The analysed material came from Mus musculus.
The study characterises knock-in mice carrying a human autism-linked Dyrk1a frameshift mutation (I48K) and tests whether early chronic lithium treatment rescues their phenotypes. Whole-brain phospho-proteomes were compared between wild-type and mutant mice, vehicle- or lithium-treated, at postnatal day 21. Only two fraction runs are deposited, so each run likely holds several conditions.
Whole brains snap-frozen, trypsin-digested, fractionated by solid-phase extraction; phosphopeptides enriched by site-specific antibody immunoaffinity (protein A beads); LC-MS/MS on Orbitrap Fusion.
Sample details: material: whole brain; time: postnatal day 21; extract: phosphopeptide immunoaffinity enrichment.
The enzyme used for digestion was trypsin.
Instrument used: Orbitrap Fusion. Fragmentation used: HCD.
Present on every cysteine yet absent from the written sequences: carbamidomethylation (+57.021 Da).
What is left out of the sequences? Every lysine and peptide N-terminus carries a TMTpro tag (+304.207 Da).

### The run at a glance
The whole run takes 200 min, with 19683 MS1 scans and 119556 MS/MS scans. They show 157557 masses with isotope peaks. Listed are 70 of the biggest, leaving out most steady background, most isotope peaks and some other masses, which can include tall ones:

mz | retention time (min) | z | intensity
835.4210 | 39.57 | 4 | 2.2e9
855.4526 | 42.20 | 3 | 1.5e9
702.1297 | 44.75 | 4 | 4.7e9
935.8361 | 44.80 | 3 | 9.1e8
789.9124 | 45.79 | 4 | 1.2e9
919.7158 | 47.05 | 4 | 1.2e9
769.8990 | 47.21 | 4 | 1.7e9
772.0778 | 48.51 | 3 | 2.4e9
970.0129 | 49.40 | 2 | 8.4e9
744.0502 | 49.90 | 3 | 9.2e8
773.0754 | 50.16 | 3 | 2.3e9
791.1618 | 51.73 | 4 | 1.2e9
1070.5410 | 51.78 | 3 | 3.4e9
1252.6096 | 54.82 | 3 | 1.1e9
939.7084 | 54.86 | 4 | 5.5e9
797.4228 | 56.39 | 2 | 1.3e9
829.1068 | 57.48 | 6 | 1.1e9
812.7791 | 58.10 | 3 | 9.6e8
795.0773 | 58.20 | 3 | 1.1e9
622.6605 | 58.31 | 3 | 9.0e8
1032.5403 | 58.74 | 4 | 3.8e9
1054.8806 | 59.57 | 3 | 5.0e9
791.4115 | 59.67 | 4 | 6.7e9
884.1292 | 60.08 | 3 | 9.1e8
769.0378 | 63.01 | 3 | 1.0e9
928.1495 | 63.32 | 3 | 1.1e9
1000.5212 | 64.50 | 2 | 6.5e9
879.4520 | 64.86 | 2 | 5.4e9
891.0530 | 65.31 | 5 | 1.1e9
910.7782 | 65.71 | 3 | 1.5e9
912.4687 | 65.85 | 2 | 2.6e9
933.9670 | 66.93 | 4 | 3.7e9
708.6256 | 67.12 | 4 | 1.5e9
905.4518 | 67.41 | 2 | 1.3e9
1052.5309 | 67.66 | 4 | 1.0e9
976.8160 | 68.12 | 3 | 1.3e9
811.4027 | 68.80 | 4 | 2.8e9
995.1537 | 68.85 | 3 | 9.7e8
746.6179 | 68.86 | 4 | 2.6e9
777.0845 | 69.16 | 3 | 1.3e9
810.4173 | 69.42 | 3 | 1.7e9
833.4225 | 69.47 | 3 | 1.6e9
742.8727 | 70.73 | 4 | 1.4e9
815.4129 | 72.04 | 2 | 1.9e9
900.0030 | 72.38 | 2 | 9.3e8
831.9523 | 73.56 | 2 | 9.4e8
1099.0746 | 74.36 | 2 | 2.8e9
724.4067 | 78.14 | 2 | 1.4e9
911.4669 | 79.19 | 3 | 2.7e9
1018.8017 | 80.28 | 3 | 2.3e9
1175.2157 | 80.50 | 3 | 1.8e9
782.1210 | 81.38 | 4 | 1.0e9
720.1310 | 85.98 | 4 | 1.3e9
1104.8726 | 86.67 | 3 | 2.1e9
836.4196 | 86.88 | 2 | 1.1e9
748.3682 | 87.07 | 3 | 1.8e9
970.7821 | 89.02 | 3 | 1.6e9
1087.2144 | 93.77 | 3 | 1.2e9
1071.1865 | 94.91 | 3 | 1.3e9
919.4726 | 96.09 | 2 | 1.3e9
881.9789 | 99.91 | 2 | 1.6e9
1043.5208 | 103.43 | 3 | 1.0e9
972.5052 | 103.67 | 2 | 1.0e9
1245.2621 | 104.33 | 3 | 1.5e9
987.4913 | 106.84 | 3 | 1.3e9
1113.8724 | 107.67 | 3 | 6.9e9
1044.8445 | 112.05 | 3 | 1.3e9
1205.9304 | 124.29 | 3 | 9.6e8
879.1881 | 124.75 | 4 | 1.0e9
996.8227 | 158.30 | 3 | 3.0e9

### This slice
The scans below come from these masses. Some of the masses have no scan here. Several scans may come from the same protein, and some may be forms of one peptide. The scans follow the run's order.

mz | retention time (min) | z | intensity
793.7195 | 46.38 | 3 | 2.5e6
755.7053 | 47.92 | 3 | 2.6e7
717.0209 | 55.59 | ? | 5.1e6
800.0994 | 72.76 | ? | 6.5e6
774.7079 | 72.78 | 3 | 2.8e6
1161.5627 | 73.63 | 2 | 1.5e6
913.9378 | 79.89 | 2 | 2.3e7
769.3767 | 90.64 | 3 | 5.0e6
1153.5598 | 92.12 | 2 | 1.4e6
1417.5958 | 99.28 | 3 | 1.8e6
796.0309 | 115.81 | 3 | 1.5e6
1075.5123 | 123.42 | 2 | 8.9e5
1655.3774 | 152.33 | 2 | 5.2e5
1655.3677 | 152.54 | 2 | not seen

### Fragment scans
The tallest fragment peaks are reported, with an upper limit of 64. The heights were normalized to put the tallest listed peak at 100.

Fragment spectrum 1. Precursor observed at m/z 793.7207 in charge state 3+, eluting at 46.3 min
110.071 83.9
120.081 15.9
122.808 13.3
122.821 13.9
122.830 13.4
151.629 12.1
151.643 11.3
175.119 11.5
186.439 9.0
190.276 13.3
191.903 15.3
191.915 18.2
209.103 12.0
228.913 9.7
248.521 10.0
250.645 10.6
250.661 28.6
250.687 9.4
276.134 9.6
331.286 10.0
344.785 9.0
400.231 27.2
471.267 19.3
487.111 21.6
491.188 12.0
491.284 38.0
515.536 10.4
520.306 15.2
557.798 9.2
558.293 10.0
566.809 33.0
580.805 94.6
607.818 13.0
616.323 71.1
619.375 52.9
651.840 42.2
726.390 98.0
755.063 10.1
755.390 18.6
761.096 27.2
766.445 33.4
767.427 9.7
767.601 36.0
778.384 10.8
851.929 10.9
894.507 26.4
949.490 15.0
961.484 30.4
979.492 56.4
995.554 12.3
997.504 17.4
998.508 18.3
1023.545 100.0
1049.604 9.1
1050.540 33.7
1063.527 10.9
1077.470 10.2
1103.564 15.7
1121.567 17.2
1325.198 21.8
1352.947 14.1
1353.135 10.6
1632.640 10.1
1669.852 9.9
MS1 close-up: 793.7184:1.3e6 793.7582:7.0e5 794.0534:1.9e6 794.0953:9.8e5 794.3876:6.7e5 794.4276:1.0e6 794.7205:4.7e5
Peak labels:
175.119  y1 +R
400.231  y4 +PAG
471.267  y5 +A
726.390  y8 +PGT
1077.470  y11 +PSS[Phospho]
520.306  b2 +NT
619.375  b3 +V
766.445  b4 +F
894.507  b5 +Q
1023.545  b6 +E
580.805  b7(2+) +H
616.323  b8(2+) +A
651.840  b9(2+) +A
979.492  y11-H3PO4
1050.540  y12-H3PO4
1121.567  y13-H3PO4
607.818  b8-NH3(2+)
995.554  a6
209.103  int. HA
276.134  int. FQ
110.071  imm(H)
120.081  imm(F)
Interpretation: NTVFQEHAAPSS[Phospho]PGTAPAGR, probability 90%; NTVFQEHAAPS[Phospho]SPGTAPAGR, probability 10%
Same sequence; the site is what is uncertain.
From: Membrane-associated phosphatidylinositol transfer protein 2 (Pitpnm2, Q6ZPQ6)

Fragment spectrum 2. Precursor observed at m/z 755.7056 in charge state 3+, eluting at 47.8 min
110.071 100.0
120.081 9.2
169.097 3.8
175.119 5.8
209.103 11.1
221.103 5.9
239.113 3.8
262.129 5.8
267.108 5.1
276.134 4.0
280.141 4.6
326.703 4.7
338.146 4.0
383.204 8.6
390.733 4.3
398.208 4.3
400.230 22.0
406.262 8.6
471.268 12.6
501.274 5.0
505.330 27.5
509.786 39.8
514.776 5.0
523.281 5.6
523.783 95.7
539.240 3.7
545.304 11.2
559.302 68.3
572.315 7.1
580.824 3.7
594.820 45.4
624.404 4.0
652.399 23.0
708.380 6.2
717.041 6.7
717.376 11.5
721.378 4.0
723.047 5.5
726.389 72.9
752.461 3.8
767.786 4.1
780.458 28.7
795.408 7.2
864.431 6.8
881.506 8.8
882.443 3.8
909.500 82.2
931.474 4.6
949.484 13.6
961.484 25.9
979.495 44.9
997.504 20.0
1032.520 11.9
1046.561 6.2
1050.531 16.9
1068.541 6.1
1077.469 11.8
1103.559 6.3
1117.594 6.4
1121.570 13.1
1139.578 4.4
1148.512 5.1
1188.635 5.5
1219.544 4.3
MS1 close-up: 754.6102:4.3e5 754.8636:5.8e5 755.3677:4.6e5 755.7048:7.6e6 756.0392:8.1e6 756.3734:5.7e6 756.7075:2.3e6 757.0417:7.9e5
Against scan 1, this peptide measures about 114.05 Da lighter. Recurring here: that scan's y1, y4, y5, y8 and y11. Moved by the same mass: that scan's b2 to 406.262 (b1 here), b3 to 505.330 (b2 here), b4 to 652.399 (b3 here), b5 to 780.458 (b4 here), b6 to 909.500 (b5 here).
Peak labels:
175.119  y1 +R
400.230  y4 +PAG
471.268  y5 +A
572.315  y6 +T
726.389  y8 +PG
1077.469  y11 +PSS[Phospho]
539.240  y11(2+)
1148.512  y12 +A
1219.544  y13 +A
406.262  b1 +T
505.330  b2 +V
652.399  b3 +F
780.458  b4 +Q
909.500  b5 +E
1046.561  b6 +H
523.783  b6(2+)
1117.594  b7 +A
559.302  b7(2+)
1188.635  b8 +A
594.820  b8(2+)
383.204  y4-NH3
708.380  y8-H2O
795.408  y9-H3PO4
398.208  y9-H3PO4(2+)
882.443  y10-H3PO4
979.495  y11-H3PO4
1050.531  y12-H3PO4
1121.570  y13-H3PO4
514.776  b6-H2O(2+)
721.378  b11-H3PO4(2+)
624.404  a3
752.461  a4
881.506  a5
723.047  precursor-H3PO4(3+)
169.097  int. AP
209.103  int. HA
239.113  int. EH-CO
267.108  int. EH
276.134  int. FQ
280.141  int. HAA
338.146  int. EHA
110.071  imm(H)
120.081  imm(F)
Interpretation: TVFQEHAAPSS[Phospho]PGTAPAGR, probability 98%
From: Membrane-associated phosphatidylinositol transfer protein 2 (Pitpnm2, Q6ZPQ6)

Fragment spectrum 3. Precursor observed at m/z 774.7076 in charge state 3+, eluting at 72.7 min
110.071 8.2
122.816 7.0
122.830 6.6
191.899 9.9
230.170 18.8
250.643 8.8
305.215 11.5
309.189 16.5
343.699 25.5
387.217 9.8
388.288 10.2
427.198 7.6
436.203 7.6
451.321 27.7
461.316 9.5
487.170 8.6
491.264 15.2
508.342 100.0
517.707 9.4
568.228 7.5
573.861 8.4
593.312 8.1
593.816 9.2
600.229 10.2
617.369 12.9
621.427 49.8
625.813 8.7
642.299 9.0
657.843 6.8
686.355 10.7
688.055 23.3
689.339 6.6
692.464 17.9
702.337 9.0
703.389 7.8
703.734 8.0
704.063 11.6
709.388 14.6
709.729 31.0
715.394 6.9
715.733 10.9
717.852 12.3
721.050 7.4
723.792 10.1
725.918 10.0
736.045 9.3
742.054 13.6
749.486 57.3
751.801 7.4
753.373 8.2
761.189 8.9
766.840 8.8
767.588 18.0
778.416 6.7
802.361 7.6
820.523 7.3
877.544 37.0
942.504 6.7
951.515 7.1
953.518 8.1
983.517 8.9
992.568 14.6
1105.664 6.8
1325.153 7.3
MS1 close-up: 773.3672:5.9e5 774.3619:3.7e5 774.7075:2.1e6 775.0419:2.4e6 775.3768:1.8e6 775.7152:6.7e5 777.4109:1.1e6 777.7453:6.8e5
Peak labels:
451.321  y1 +K
508.342  y2 +G
621.427  y3 +L
692.464  y4 +A
749.486  y5 +G
820.523  y6 +A
877.544  y7 +G
992.568  y8 +D
1105.664  y9 +L
461.316  b1 +R
751.801  b10(2+)
617.369  b3-H3PO4
309.189  b3-H3PO4(2+)
436.203  b5-H3PO4(2+)
600.229  b7-H2O(2+)
766.840  b12-H3PO4(2+)
802.361  b13-H3PO4(2+)
742.054  precursor-H3PO4(3+)
753.373  precursor-CH4SO(3+)
305.215  whole tag
Interpretation: RSS[Phospho]SS[Phospho]TM[Oxidation]LDGAGALGK, probability 45%; RSS[Phospho]S[Phospho]STM[Oxidation]LDGAGALGK, probability 20%; RS[Phospho]SSS[Phospho]TM[Oxidation]LDGAGALGK, probability 20%; RS[Phospho]SS[Phospho]STM[Oxidation]LDGAGALGK, probability 10%
Same sequence; the site is what is uncertain.
From: Membrane-associated phosphatidylinositol transfer protein 2 (Pitpnm2, Q6ZPQ6)

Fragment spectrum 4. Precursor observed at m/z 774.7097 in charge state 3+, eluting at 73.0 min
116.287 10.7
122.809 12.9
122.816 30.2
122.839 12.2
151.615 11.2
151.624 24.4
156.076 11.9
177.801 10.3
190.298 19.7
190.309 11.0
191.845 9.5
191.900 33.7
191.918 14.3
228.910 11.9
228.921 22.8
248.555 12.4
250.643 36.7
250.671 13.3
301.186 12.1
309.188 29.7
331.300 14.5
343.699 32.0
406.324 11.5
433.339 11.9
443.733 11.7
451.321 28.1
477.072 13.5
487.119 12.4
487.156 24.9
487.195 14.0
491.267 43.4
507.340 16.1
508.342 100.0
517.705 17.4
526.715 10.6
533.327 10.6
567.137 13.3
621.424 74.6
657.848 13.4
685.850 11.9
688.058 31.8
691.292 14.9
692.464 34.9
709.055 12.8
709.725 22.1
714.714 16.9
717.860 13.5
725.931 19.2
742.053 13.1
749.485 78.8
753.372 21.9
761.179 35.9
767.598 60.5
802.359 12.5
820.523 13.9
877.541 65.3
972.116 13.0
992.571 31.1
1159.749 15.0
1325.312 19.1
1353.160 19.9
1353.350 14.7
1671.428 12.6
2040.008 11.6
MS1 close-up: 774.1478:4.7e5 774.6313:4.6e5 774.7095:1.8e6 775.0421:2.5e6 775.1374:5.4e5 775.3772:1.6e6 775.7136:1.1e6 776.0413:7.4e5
Peak labels:
451.321  y1 +K
508.342  y2 +G
621.424  y3 +L
692.464  y4 +A
749.485  y5 +G
820.523  y6 +A
877.541  y7 +G
992.571  y8 +D
309.188  b3-H3PO4(2+)
526.715  b6-H2O(2+)
802.359  b13-H3PO4(2+)
742.053  precursor-H3PO4(3+)
753.372  precursor-CH4SO(3+)
Interpretation: RSS[Phospho]SS[Phospho]TM[Oxidation]LDGAGALGK, probability 25%; RSS[Phospho]S[Phospho]STM[Oxidation]LDGAGALGK, probability 20%; RS[Phospho]SSS[Phospho]TM[Oxidation]LDGAGALGK, probability 15%; RSS[Phospho]SST[Phospho]M[Oxidation]LDGAGALGK, probability 15%
Same sequence; the site is what is uncertain.
From: Membrane-associated phosphatidylinositol transfer protein 2 (Pitpnm2, Q6ZPQ6), if the peptide is right

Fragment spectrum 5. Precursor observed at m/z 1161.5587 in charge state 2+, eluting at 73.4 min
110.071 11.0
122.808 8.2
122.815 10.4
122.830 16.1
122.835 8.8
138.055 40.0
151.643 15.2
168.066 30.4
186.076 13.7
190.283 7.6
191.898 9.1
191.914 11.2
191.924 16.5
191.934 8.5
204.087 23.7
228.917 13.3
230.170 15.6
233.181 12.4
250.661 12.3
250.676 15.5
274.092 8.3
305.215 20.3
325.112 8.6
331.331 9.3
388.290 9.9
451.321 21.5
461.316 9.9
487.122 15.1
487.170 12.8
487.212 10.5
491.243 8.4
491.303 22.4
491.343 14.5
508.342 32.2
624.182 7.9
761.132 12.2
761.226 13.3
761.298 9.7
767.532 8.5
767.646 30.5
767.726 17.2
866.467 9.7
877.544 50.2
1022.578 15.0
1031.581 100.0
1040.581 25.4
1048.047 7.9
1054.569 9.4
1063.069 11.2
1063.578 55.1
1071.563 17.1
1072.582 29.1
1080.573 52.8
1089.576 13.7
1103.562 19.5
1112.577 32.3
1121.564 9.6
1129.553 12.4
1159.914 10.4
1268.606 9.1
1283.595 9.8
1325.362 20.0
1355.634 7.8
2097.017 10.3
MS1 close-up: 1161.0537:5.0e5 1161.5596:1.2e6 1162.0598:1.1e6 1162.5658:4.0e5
Peak labels:
451.321  y1 +K
508.342  y2 +G
877.544  y7
461.316  b1 +R
1112.577  precursor-H3PO4(2+)
1129.553  precursor-CH4SO(2+)
305.215  whole tag
Interpretation: RS[Phospho]SSS[Phospho]TM[Oxidation]LDGAGALGK, probability 10%; RS[Phospho]S[Phospho]SSTM[Oxidation]LDGAGALGK, probability 10%; RSSS[Phospho]S[Phospho]TM[Oxidation]LDGAGALGK, probability 10%; RSS[Phospho]SS[Phospho]TM[Oxidation]LDGAGALGK, probability 10%
Same sequence; the site is what is uncertain.
From: Membrane-associated phosphatidylinositol transfer protein 2 (Pitpnm2, Q6ZPQ6), if the peptide is right

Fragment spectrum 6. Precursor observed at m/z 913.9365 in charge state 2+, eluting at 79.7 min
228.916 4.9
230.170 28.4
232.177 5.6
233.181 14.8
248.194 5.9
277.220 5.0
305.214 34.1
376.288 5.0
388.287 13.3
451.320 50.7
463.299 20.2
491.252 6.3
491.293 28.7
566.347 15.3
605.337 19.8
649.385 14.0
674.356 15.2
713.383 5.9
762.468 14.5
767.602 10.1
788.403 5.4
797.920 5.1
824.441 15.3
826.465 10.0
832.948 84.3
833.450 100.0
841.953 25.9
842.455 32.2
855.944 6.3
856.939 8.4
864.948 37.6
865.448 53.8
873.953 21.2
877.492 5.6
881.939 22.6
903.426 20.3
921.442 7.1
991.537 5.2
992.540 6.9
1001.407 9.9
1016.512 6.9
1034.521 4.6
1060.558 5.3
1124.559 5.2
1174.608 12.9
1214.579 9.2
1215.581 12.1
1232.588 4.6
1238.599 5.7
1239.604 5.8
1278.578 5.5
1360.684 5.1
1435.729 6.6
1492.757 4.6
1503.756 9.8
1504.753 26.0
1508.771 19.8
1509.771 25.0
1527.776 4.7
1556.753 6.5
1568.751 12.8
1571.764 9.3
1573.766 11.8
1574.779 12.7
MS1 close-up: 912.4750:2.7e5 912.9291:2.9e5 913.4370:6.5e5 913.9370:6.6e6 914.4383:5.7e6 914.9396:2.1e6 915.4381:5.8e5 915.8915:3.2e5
Peak labels:
451.320  y1 +K
566.347  y2 +D
713.383  y3 +M[Oxidation]
826.465  y4 +L
491.293  b1 +W
605.337  b2 +N
1001.407  b5 +S[Phospho]ND
649.385  y3-CH4SO
762.468  y4-CH4SO
877.492  y5-CH4SO
991.537  y6-CH4SO
1124.559  y7-H3PO4
1238.599  y8-H3PO4
674.356  b3-H3PO4
788.403  b4-H3PO4
903.426  b5-H3PO4
1016.512  b6-H3PO4
1278.578  b8-H3PO4
463.299  a1
864.948  precursor-H3PO4(2+)
881.939  precursor-CH4SO(2+)
305.214  whole tag
865.448  precursor-H3PO4(2+) M+1
1239.604  y8-H3PO4 M+1
Interpretation: WNS[Phospho]NDLM[Oxidation]DK, probability 99%
From: Membrane-associated phosphatidylinositol transfer protein 2 (Pitpnm2, Q6ZPQ6)

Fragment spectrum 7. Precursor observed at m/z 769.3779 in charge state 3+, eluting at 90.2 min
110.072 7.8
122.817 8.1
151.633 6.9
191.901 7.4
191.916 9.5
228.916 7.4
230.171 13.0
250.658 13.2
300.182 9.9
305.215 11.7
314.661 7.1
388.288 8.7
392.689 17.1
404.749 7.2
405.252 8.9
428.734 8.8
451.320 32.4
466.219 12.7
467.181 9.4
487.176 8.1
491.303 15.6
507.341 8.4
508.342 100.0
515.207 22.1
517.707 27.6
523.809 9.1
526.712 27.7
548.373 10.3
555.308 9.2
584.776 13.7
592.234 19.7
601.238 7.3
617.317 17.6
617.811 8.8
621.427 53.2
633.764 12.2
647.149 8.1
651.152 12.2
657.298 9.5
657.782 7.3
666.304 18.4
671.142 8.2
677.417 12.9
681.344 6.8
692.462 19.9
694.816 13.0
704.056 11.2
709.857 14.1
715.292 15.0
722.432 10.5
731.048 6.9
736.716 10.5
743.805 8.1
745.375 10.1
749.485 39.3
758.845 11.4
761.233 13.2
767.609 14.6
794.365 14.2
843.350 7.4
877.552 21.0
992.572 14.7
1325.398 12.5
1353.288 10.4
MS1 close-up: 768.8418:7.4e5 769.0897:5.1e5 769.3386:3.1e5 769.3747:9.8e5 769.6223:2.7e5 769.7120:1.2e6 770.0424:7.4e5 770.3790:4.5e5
Peak labels:
451.320  y1 +K
508.342  y2 +G
621.427  y3 +L
692.462  y4 +A
749.485  y5 +G
992.572  y8 +DGA
314.661  b2(2+) +RS[Phospho]
601.238  b7(2+)
657.782  b8(2+) +L
715.292  b9(2+) +D
743.805  b10(2+) +G
843.350  b13(2+) +AGA
392.689  b4-H3PO4(2+)
526.712  b6-H2O(2+)
592.234  b7-H2O(2+)
666.304  b9-H3PO4(2+)
694.816  b10-H3PO4(2+)
758.845  b12-H3PO4(2+)
794.365  b13-H3PO4(2+)
736.716  precursor-H3PO4(3+)
305.215  whole tag
Interpretation: RS[Phospho]SS[Phospho]STMLDGAGALGK, probability 50%; RSS[Phospho]S[Phospho]STMLDGAGALGK, probability 25%; RS[Phospho]S[Phospho]SSTMLDGAGALGK, probability 20%
Same sequence; the site is what is uncertain.
From: Membrane-associated phosphatidylinositol transfer protein 2 (Pitpnm2, Q6ZPQ6)

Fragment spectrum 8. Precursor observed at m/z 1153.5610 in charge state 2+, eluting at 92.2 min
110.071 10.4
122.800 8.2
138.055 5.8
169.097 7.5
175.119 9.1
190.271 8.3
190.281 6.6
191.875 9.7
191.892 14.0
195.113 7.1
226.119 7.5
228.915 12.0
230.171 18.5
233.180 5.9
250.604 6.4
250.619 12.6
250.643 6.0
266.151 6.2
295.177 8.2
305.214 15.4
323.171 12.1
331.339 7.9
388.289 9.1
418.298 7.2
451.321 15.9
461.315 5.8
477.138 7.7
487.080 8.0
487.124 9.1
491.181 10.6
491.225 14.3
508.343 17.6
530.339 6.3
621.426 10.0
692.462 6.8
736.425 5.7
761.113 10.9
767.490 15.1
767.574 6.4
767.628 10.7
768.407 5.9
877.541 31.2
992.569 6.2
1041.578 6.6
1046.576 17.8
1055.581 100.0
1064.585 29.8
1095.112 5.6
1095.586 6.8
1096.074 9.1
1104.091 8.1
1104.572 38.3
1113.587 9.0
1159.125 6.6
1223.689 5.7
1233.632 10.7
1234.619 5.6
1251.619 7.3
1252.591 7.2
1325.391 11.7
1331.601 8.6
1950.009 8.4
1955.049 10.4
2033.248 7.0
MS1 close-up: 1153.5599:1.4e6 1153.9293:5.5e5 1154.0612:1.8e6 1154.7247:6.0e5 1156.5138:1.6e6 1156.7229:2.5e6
Peak labels:
451.321  y1 +K
508.343  y2 +G
621.426  y3 +L
692.462  y4 +A
877.541  y7 +GAG
992.569  y8 +D
461.315  b1 +R
530.339  b2-H3PO4
1331.601  b9-H3PO4
1104.572  precursor-H3PO4(2+)
305.214  whole tag
Interpretation: RS[Phospho]S[Phospho]SSTMLDGAGALGK, probability 20%; RS[Phospho]SSS[Phospho]TMLDGAGALGK, probability 20%; RS[Phospho]SS[Phospho]STMLDGAGALGK, probability 20%; RS[Phospho]SSST[Phospho]MLDGAGALGK, probability 10%
Same sequence; the site is what is uncertain.
From: Membrane-associated phosphatidylinositol transfer protein 2 (Pitpnm2, Q6ZPQ6), if the peptide is right

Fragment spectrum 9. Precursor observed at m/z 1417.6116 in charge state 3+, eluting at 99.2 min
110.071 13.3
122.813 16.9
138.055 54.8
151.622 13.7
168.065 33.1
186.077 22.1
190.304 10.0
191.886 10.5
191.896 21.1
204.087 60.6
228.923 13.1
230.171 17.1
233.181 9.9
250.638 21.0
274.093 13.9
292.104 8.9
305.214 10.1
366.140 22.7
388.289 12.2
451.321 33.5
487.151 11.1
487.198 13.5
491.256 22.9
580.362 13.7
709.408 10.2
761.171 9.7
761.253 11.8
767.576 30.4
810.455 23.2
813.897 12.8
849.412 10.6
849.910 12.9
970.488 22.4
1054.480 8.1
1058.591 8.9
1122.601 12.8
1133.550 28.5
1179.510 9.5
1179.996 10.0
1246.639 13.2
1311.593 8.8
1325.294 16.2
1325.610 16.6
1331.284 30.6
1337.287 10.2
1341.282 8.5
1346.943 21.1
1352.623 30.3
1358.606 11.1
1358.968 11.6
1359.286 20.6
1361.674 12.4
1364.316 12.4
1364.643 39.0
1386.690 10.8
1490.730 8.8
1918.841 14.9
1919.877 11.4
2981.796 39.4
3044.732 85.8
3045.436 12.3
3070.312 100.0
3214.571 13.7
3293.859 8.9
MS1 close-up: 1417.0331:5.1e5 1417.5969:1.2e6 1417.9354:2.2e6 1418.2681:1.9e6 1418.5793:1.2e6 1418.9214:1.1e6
Peak labels:
451.321  y1 +K
580.362  y2 +E
709.408  y3 +E
810.455  y4 +T
970.488  y5 +C
1133.550  y6 +Y
1246.639  y7 +L
813.897  y10(2+) +HEN
849.412  y11(2+) +A
1122.601  b7
1058.591  b7-CH4SO
110.071  imm(H)
305.214  whole tag
849.910  y11(2+) M+1
Interpretation: M[Oxidation]QSIARDS[Phospho]DEGS[Phospho]EEEFFDAHENLYCTEEK, probability 60%; M[Oxidation]QS[Phospho]IARDS[Phospho]DEGSEEEFFDAHENLYCTEEK, probability 15%; M[Oxidation]QS[Phospho]IARDSDEGS[Phospho]EEEFFDAHENLYCTEEK, probability 10%
Same sequence; the site is what is uncertain.
From: Membrane-associated phosphatidylinositol transfer protein 2 (Pitpnm2, Q6ZPQ6)

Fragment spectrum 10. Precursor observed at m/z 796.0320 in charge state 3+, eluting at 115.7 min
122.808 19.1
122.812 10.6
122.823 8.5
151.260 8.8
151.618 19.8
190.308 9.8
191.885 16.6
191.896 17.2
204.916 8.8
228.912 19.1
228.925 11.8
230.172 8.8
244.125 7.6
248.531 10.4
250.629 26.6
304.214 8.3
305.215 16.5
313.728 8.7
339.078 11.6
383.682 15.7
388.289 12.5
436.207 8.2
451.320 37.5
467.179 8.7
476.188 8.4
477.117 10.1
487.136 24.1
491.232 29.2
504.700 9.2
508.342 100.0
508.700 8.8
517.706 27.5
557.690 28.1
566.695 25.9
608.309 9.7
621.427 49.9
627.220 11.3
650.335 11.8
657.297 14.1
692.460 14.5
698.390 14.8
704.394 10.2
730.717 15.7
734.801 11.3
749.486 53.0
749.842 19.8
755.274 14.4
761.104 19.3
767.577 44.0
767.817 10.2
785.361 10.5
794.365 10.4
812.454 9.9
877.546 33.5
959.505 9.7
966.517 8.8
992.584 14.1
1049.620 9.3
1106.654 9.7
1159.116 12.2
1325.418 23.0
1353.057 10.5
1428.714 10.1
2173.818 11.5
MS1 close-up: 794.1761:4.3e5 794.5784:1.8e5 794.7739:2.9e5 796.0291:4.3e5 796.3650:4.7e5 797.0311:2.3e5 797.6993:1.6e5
Peak labels:
451.320  y1 +K
508.342  y2 +G
621.427  y3 +L
692.460  y4 +A
749.486  y5 +G
877.546  y7 +GA
755.274  b9(2+)
704.394  b4-H3PO4
785.361  b4-NH3
436.207  b5-H3PO4(2+)
476.188  b5-H2O(2+)
566.695  b6-H2O(2+)
734.801  b10-H3PO4(2+)
305.215  whole tag
Interpretation: RSSS[Phospho]S[Phospho]T[Phospho]MLDGAGALGK, probability 30%; RS[Phospho]SSS[Phospho]T[Phospho]MLDGAGALGK, probability 20%; RSS[Phospho]SS[Phospho]T[Phospho]MLDGAGALGK, probability 20%; RSS[Phospho]S[Phospho]S[Phospho]TMLDGAGALGK, probability 5%
Same sequence; the site is what is uncertain.
From: Membrane-associated phosphatidylinositol transfer protein 2 (Pitpnm2, Q6ZPQ6), if the peptide is right

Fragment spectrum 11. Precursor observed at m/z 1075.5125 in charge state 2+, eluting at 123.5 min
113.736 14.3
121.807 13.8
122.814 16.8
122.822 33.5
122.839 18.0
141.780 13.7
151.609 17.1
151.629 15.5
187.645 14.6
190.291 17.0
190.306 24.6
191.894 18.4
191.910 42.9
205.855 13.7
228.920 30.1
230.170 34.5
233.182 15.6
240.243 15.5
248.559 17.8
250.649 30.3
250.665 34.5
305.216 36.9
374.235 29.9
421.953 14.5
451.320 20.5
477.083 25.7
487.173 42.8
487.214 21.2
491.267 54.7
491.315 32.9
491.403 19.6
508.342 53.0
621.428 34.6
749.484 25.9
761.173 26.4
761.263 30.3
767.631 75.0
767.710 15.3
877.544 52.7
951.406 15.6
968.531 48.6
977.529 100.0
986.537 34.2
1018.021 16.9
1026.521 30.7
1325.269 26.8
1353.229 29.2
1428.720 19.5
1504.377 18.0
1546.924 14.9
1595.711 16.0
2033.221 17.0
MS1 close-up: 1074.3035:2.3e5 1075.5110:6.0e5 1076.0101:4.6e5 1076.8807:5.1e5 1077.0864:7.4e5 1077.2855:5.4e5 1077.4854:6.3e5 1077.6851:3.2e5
Peak labels:
451.320  y1 +K
508.342  y2 +G
621.428  y3 +L
749.484  y5 +GA
877.544  y7 +GA
491.315  y2-NH3
1026.521  precursor-H3PO4(2+)
305.216  whole tag
Interpretation: S[Phospho]SSS[Phospho]TMLDGAGALGK, probability 25%; S[Phospho]SS[Phospho]STMLDGAGALGK, probability 20%; S[Phospho]S[Phospho]SSTMLDGAGALGK, probability 20%; S[Phospho]SSST[Phospho]MLDGAGALGK, probability 15%
Same sequence; the site is what is uncertain.
From: Membrane-associated phosphatidylinositol transfer protein 2 (Pitpnm2, Q6ZPQ6), if the peptide is right

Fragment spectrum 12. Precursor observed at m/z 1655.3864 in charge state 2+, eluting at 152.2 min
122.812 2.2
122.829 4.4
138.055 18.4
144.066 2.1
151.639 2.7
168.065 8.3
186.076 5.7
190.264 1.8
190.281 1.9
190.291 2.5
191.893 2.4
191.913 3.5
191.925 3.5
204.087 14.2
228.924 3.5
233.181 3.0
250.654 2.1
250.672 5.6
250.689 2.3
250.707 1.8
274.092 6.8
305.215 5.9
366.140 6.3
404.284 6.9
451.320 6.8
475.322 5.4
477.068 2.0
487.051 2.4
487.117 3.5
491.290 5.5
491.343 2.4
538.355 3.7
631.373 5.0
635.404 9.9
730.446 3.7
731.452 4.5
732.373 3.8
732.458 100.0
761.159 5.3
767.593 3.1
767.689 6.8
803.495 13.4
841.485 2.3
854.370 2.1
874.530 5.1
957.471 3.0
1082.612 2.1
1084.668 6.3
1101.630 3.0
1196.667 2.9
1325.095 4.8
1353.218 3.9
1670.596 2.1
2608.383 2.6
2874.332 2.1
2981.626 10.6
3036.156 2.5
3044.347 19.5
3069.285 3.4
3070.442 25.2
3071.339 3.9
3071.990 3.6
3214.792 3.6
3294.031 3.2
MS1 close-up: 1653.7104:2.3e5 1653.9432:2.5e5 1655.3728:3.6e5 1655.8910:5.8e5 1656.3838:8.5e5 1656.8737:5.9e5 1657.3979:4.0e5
Peak labels:
451.320  y1 +K
538.355  y2 +S
635.404  y3 +P
732.458  y4 +P
803.495  y5 +A
874.530  y6 +A
1084.668  y8 +PL
404.284  b1 +V
475.322  b2 +A
957.471  b6
631.373  b4-H3PO4
730.446  b5-H3PO4
305.215  whole tag
Interpretation: VASS[Phospho]VEQLNIIEDEVSQPLAAPPSK, probability 45%; VASSVEQLNIIEDEVS[Phospho]QPLAAPPSK, probability 25%; VAS[Phospho]SVEQLNIIEDEVSQPLAAPPSK, probability 25%
Same sequence; the site is what is uncertain.
From: Membrane-associated phosphatidylinositol transfer protein 2 (Pitpnm2, Q6ZPQ6)

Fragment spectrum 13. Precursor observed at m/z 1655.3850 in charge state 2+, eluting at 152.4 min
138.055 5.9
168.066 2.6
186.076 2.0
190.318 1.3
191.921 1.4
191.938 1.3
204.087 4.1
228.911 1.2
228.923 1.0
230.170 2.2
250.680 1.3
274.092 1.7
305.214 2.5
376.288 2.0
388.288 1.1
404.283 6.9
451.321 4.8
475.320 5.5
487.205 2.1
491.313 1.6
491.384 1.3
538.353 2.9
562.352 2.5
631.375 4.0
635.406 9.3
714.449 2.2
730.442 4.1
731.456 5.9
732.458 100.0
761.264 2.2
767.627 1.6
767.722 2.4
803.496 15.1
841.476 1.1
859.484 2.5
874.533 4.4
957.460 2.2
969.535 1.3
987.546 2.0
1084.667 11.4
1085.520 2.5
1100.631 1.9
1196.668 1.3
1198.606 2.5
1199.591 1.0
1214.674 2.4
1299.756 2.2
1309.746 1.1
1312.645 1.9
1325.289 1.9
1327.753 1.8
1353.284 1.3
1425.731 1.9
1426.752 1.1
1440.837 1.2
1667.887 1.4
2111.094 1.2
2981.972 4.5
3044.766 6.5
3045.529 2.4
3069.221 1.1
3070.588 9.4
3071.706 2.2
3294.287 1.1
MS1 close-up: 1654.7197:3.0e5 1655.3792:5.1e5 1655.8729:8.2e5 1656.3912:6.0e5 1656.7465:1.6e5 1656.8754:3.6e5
Peak labels:
451.321  y1 +K
538.353  y2 +S
635.406  y3 +P
732.458  y4 +P
803.496  y5 +A
874.533  y6 +A
1084.667  y8 +PL
1299.756  y10 +SQ
404.283  b1 +V
475.320  b2 +A
562.352  b3 +S
957.460  b6 +S[Phospho]VE
1085.520  b7 +Q
1198.606  b8 +L
1312.645  b9 +N
1425.731  b10 +I
714.449  y4-H2O
631.375  b4-H3PO4
730.442  b5-H3PO4
859.484  b6-H3PO4
987.546  b7-H3PO4
1100.631  b8-H3PO4
1214.674  b9-H3PO4
1327.753  b10-H3PO4
1440.837  b11-H3PO4
376.288  a1
487.205  int. IEDE
305.214  whole tag
Interpretation: VASS[Phospho]VEQLNIIEDEVSQPLAAPPSK, probability 95%
From: Membrane-associated phosphatidylinositol transfer protein 2 (Pitpnm2, Q6ZPQ6)

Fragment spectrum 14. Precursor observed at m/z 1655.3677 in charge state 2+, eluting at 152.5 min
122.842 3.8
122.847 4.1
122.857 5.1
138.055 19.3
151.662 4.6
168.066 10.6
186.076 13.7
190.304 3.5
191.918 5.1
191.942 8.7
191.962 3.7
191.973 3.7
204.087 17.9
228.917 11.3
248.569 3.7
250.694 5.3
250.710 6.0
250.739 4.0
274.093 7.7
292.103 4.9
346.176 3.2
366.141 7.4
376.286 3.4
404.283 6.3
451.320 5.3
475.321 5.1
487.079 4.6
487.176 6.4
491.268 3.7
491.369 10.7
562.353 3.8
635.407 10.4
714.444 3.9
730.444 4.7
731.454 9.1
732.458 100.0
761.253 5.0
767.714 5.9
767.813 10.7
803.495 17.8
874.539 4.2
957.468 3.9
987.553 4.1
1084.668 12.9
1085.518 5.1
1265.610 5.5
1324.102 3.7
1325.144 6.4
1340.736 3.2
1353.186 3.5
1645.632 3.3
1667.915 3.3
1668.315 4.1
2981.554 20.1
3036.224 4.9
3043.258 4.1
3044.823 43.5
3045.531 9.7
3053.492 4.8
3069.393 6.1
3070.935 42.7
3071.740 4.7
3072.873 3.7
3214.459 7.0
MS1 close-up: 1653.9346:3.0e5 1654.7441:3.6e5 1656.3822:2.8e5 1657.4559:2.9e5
Same precursor as scan 13 and at about the same time. Shared peaks include scan 13's b6, b7, y1, y3, y4, y5, y6 and y8.
Peak labels:
451.320  y1 +K
635.407  y3 +PS
732.458  y4 +P
803.495  y5 +A
874.539  y6 +A
1084.668  y8 +PL
404.283  b1 +V
475.321  b2 +A
562.353  b3 +S
957.468  b6 +S[Phospho]VE
1085.518  b7 +Q
714.444  y4-H2O
730.444  b5-H3PO4
987.553  b7-H3PO4
376.286  a1
Interpretation: VASS[Phospho]VEQLNIIEDEVSQPLAAPPSK, probability 95%
From: Membrane-associated phosphatidylinositol transfer protein 2 (Pitpnm2, Q6ZPQ6)

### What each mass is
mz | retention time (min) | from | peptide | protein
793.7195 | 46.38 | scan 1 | NTVFQEHAAPSS[Phospho]PGTAPAGR (site uncertain) | Pitpnm2
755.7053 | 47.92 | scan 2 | TVFQEHAAPSS[Phospho]PGTAPAGR | Pitpnm2
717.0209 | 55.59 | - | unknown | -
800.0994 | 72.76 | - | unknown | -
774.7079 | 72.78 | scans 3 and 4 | RSS[Phospho]SS[Phospho]TM[Oxidation]LDGAGALGK (site uncertain) | Pitpnm2
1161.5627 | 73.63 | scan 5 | RS[Phospho]SSS[Phospho]TM[Oxidation]LDGAGALGK (only a guess) | Pitpnm2, if the peptide is right
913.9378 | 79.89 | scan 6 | WNS[Phospho]NDLM[Oxidation]DK | Pitpnm2
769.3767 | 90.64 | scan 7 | RS[Phospho]SS[Phospho]STMLDGAGALGK (site uncertain) | Pitpnm2
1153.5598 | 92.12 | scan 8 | RS[Phospho]S[Phospho]SSTMLDGAGALGK (only a guess) | Pitpnm2, if the peptide is right
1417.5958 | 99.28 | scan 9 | M[Oxidation]QSIARDS[Phospho]DEGS[Phospho]EEEFFDAHENLYCTEEK (site uncertain) | Pitpnm2
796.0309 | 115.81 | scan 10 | RSSS[Phospho]S[Phospho]T[Phospho]MLDGAGALGK (only a guess) | Pitpnm2, if the peptide is right
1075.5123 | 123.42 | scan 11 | S[Phospho]SSS[Phospho]TMLDGAGALGK (only a guess) | Pitpnm2, if the peptide is right
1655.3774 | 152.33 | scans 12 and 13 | VASS[Phospho]VEQLNIIEDEVSQPLAAPPSK | Pitpnm2
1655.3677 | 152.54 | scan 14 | VASS[Phospho]VEQLNIIEDEVSQPLAAPPSK | Pitpnm2

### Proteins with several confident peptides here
- Scans 1, 2, 3, 6, 7, 9, 12, 13 and 14: 6 peptides of Membrane-associated phosphatidylinositol transfer protein 2 (Pitpnm2, Q6ZPQ6). These scans cover residues 327-355, 363-371, 394-418, 685-700 and 795-814 of its 1335 residues. Scans 4, 5, 8, 10 and 11 may belong here too.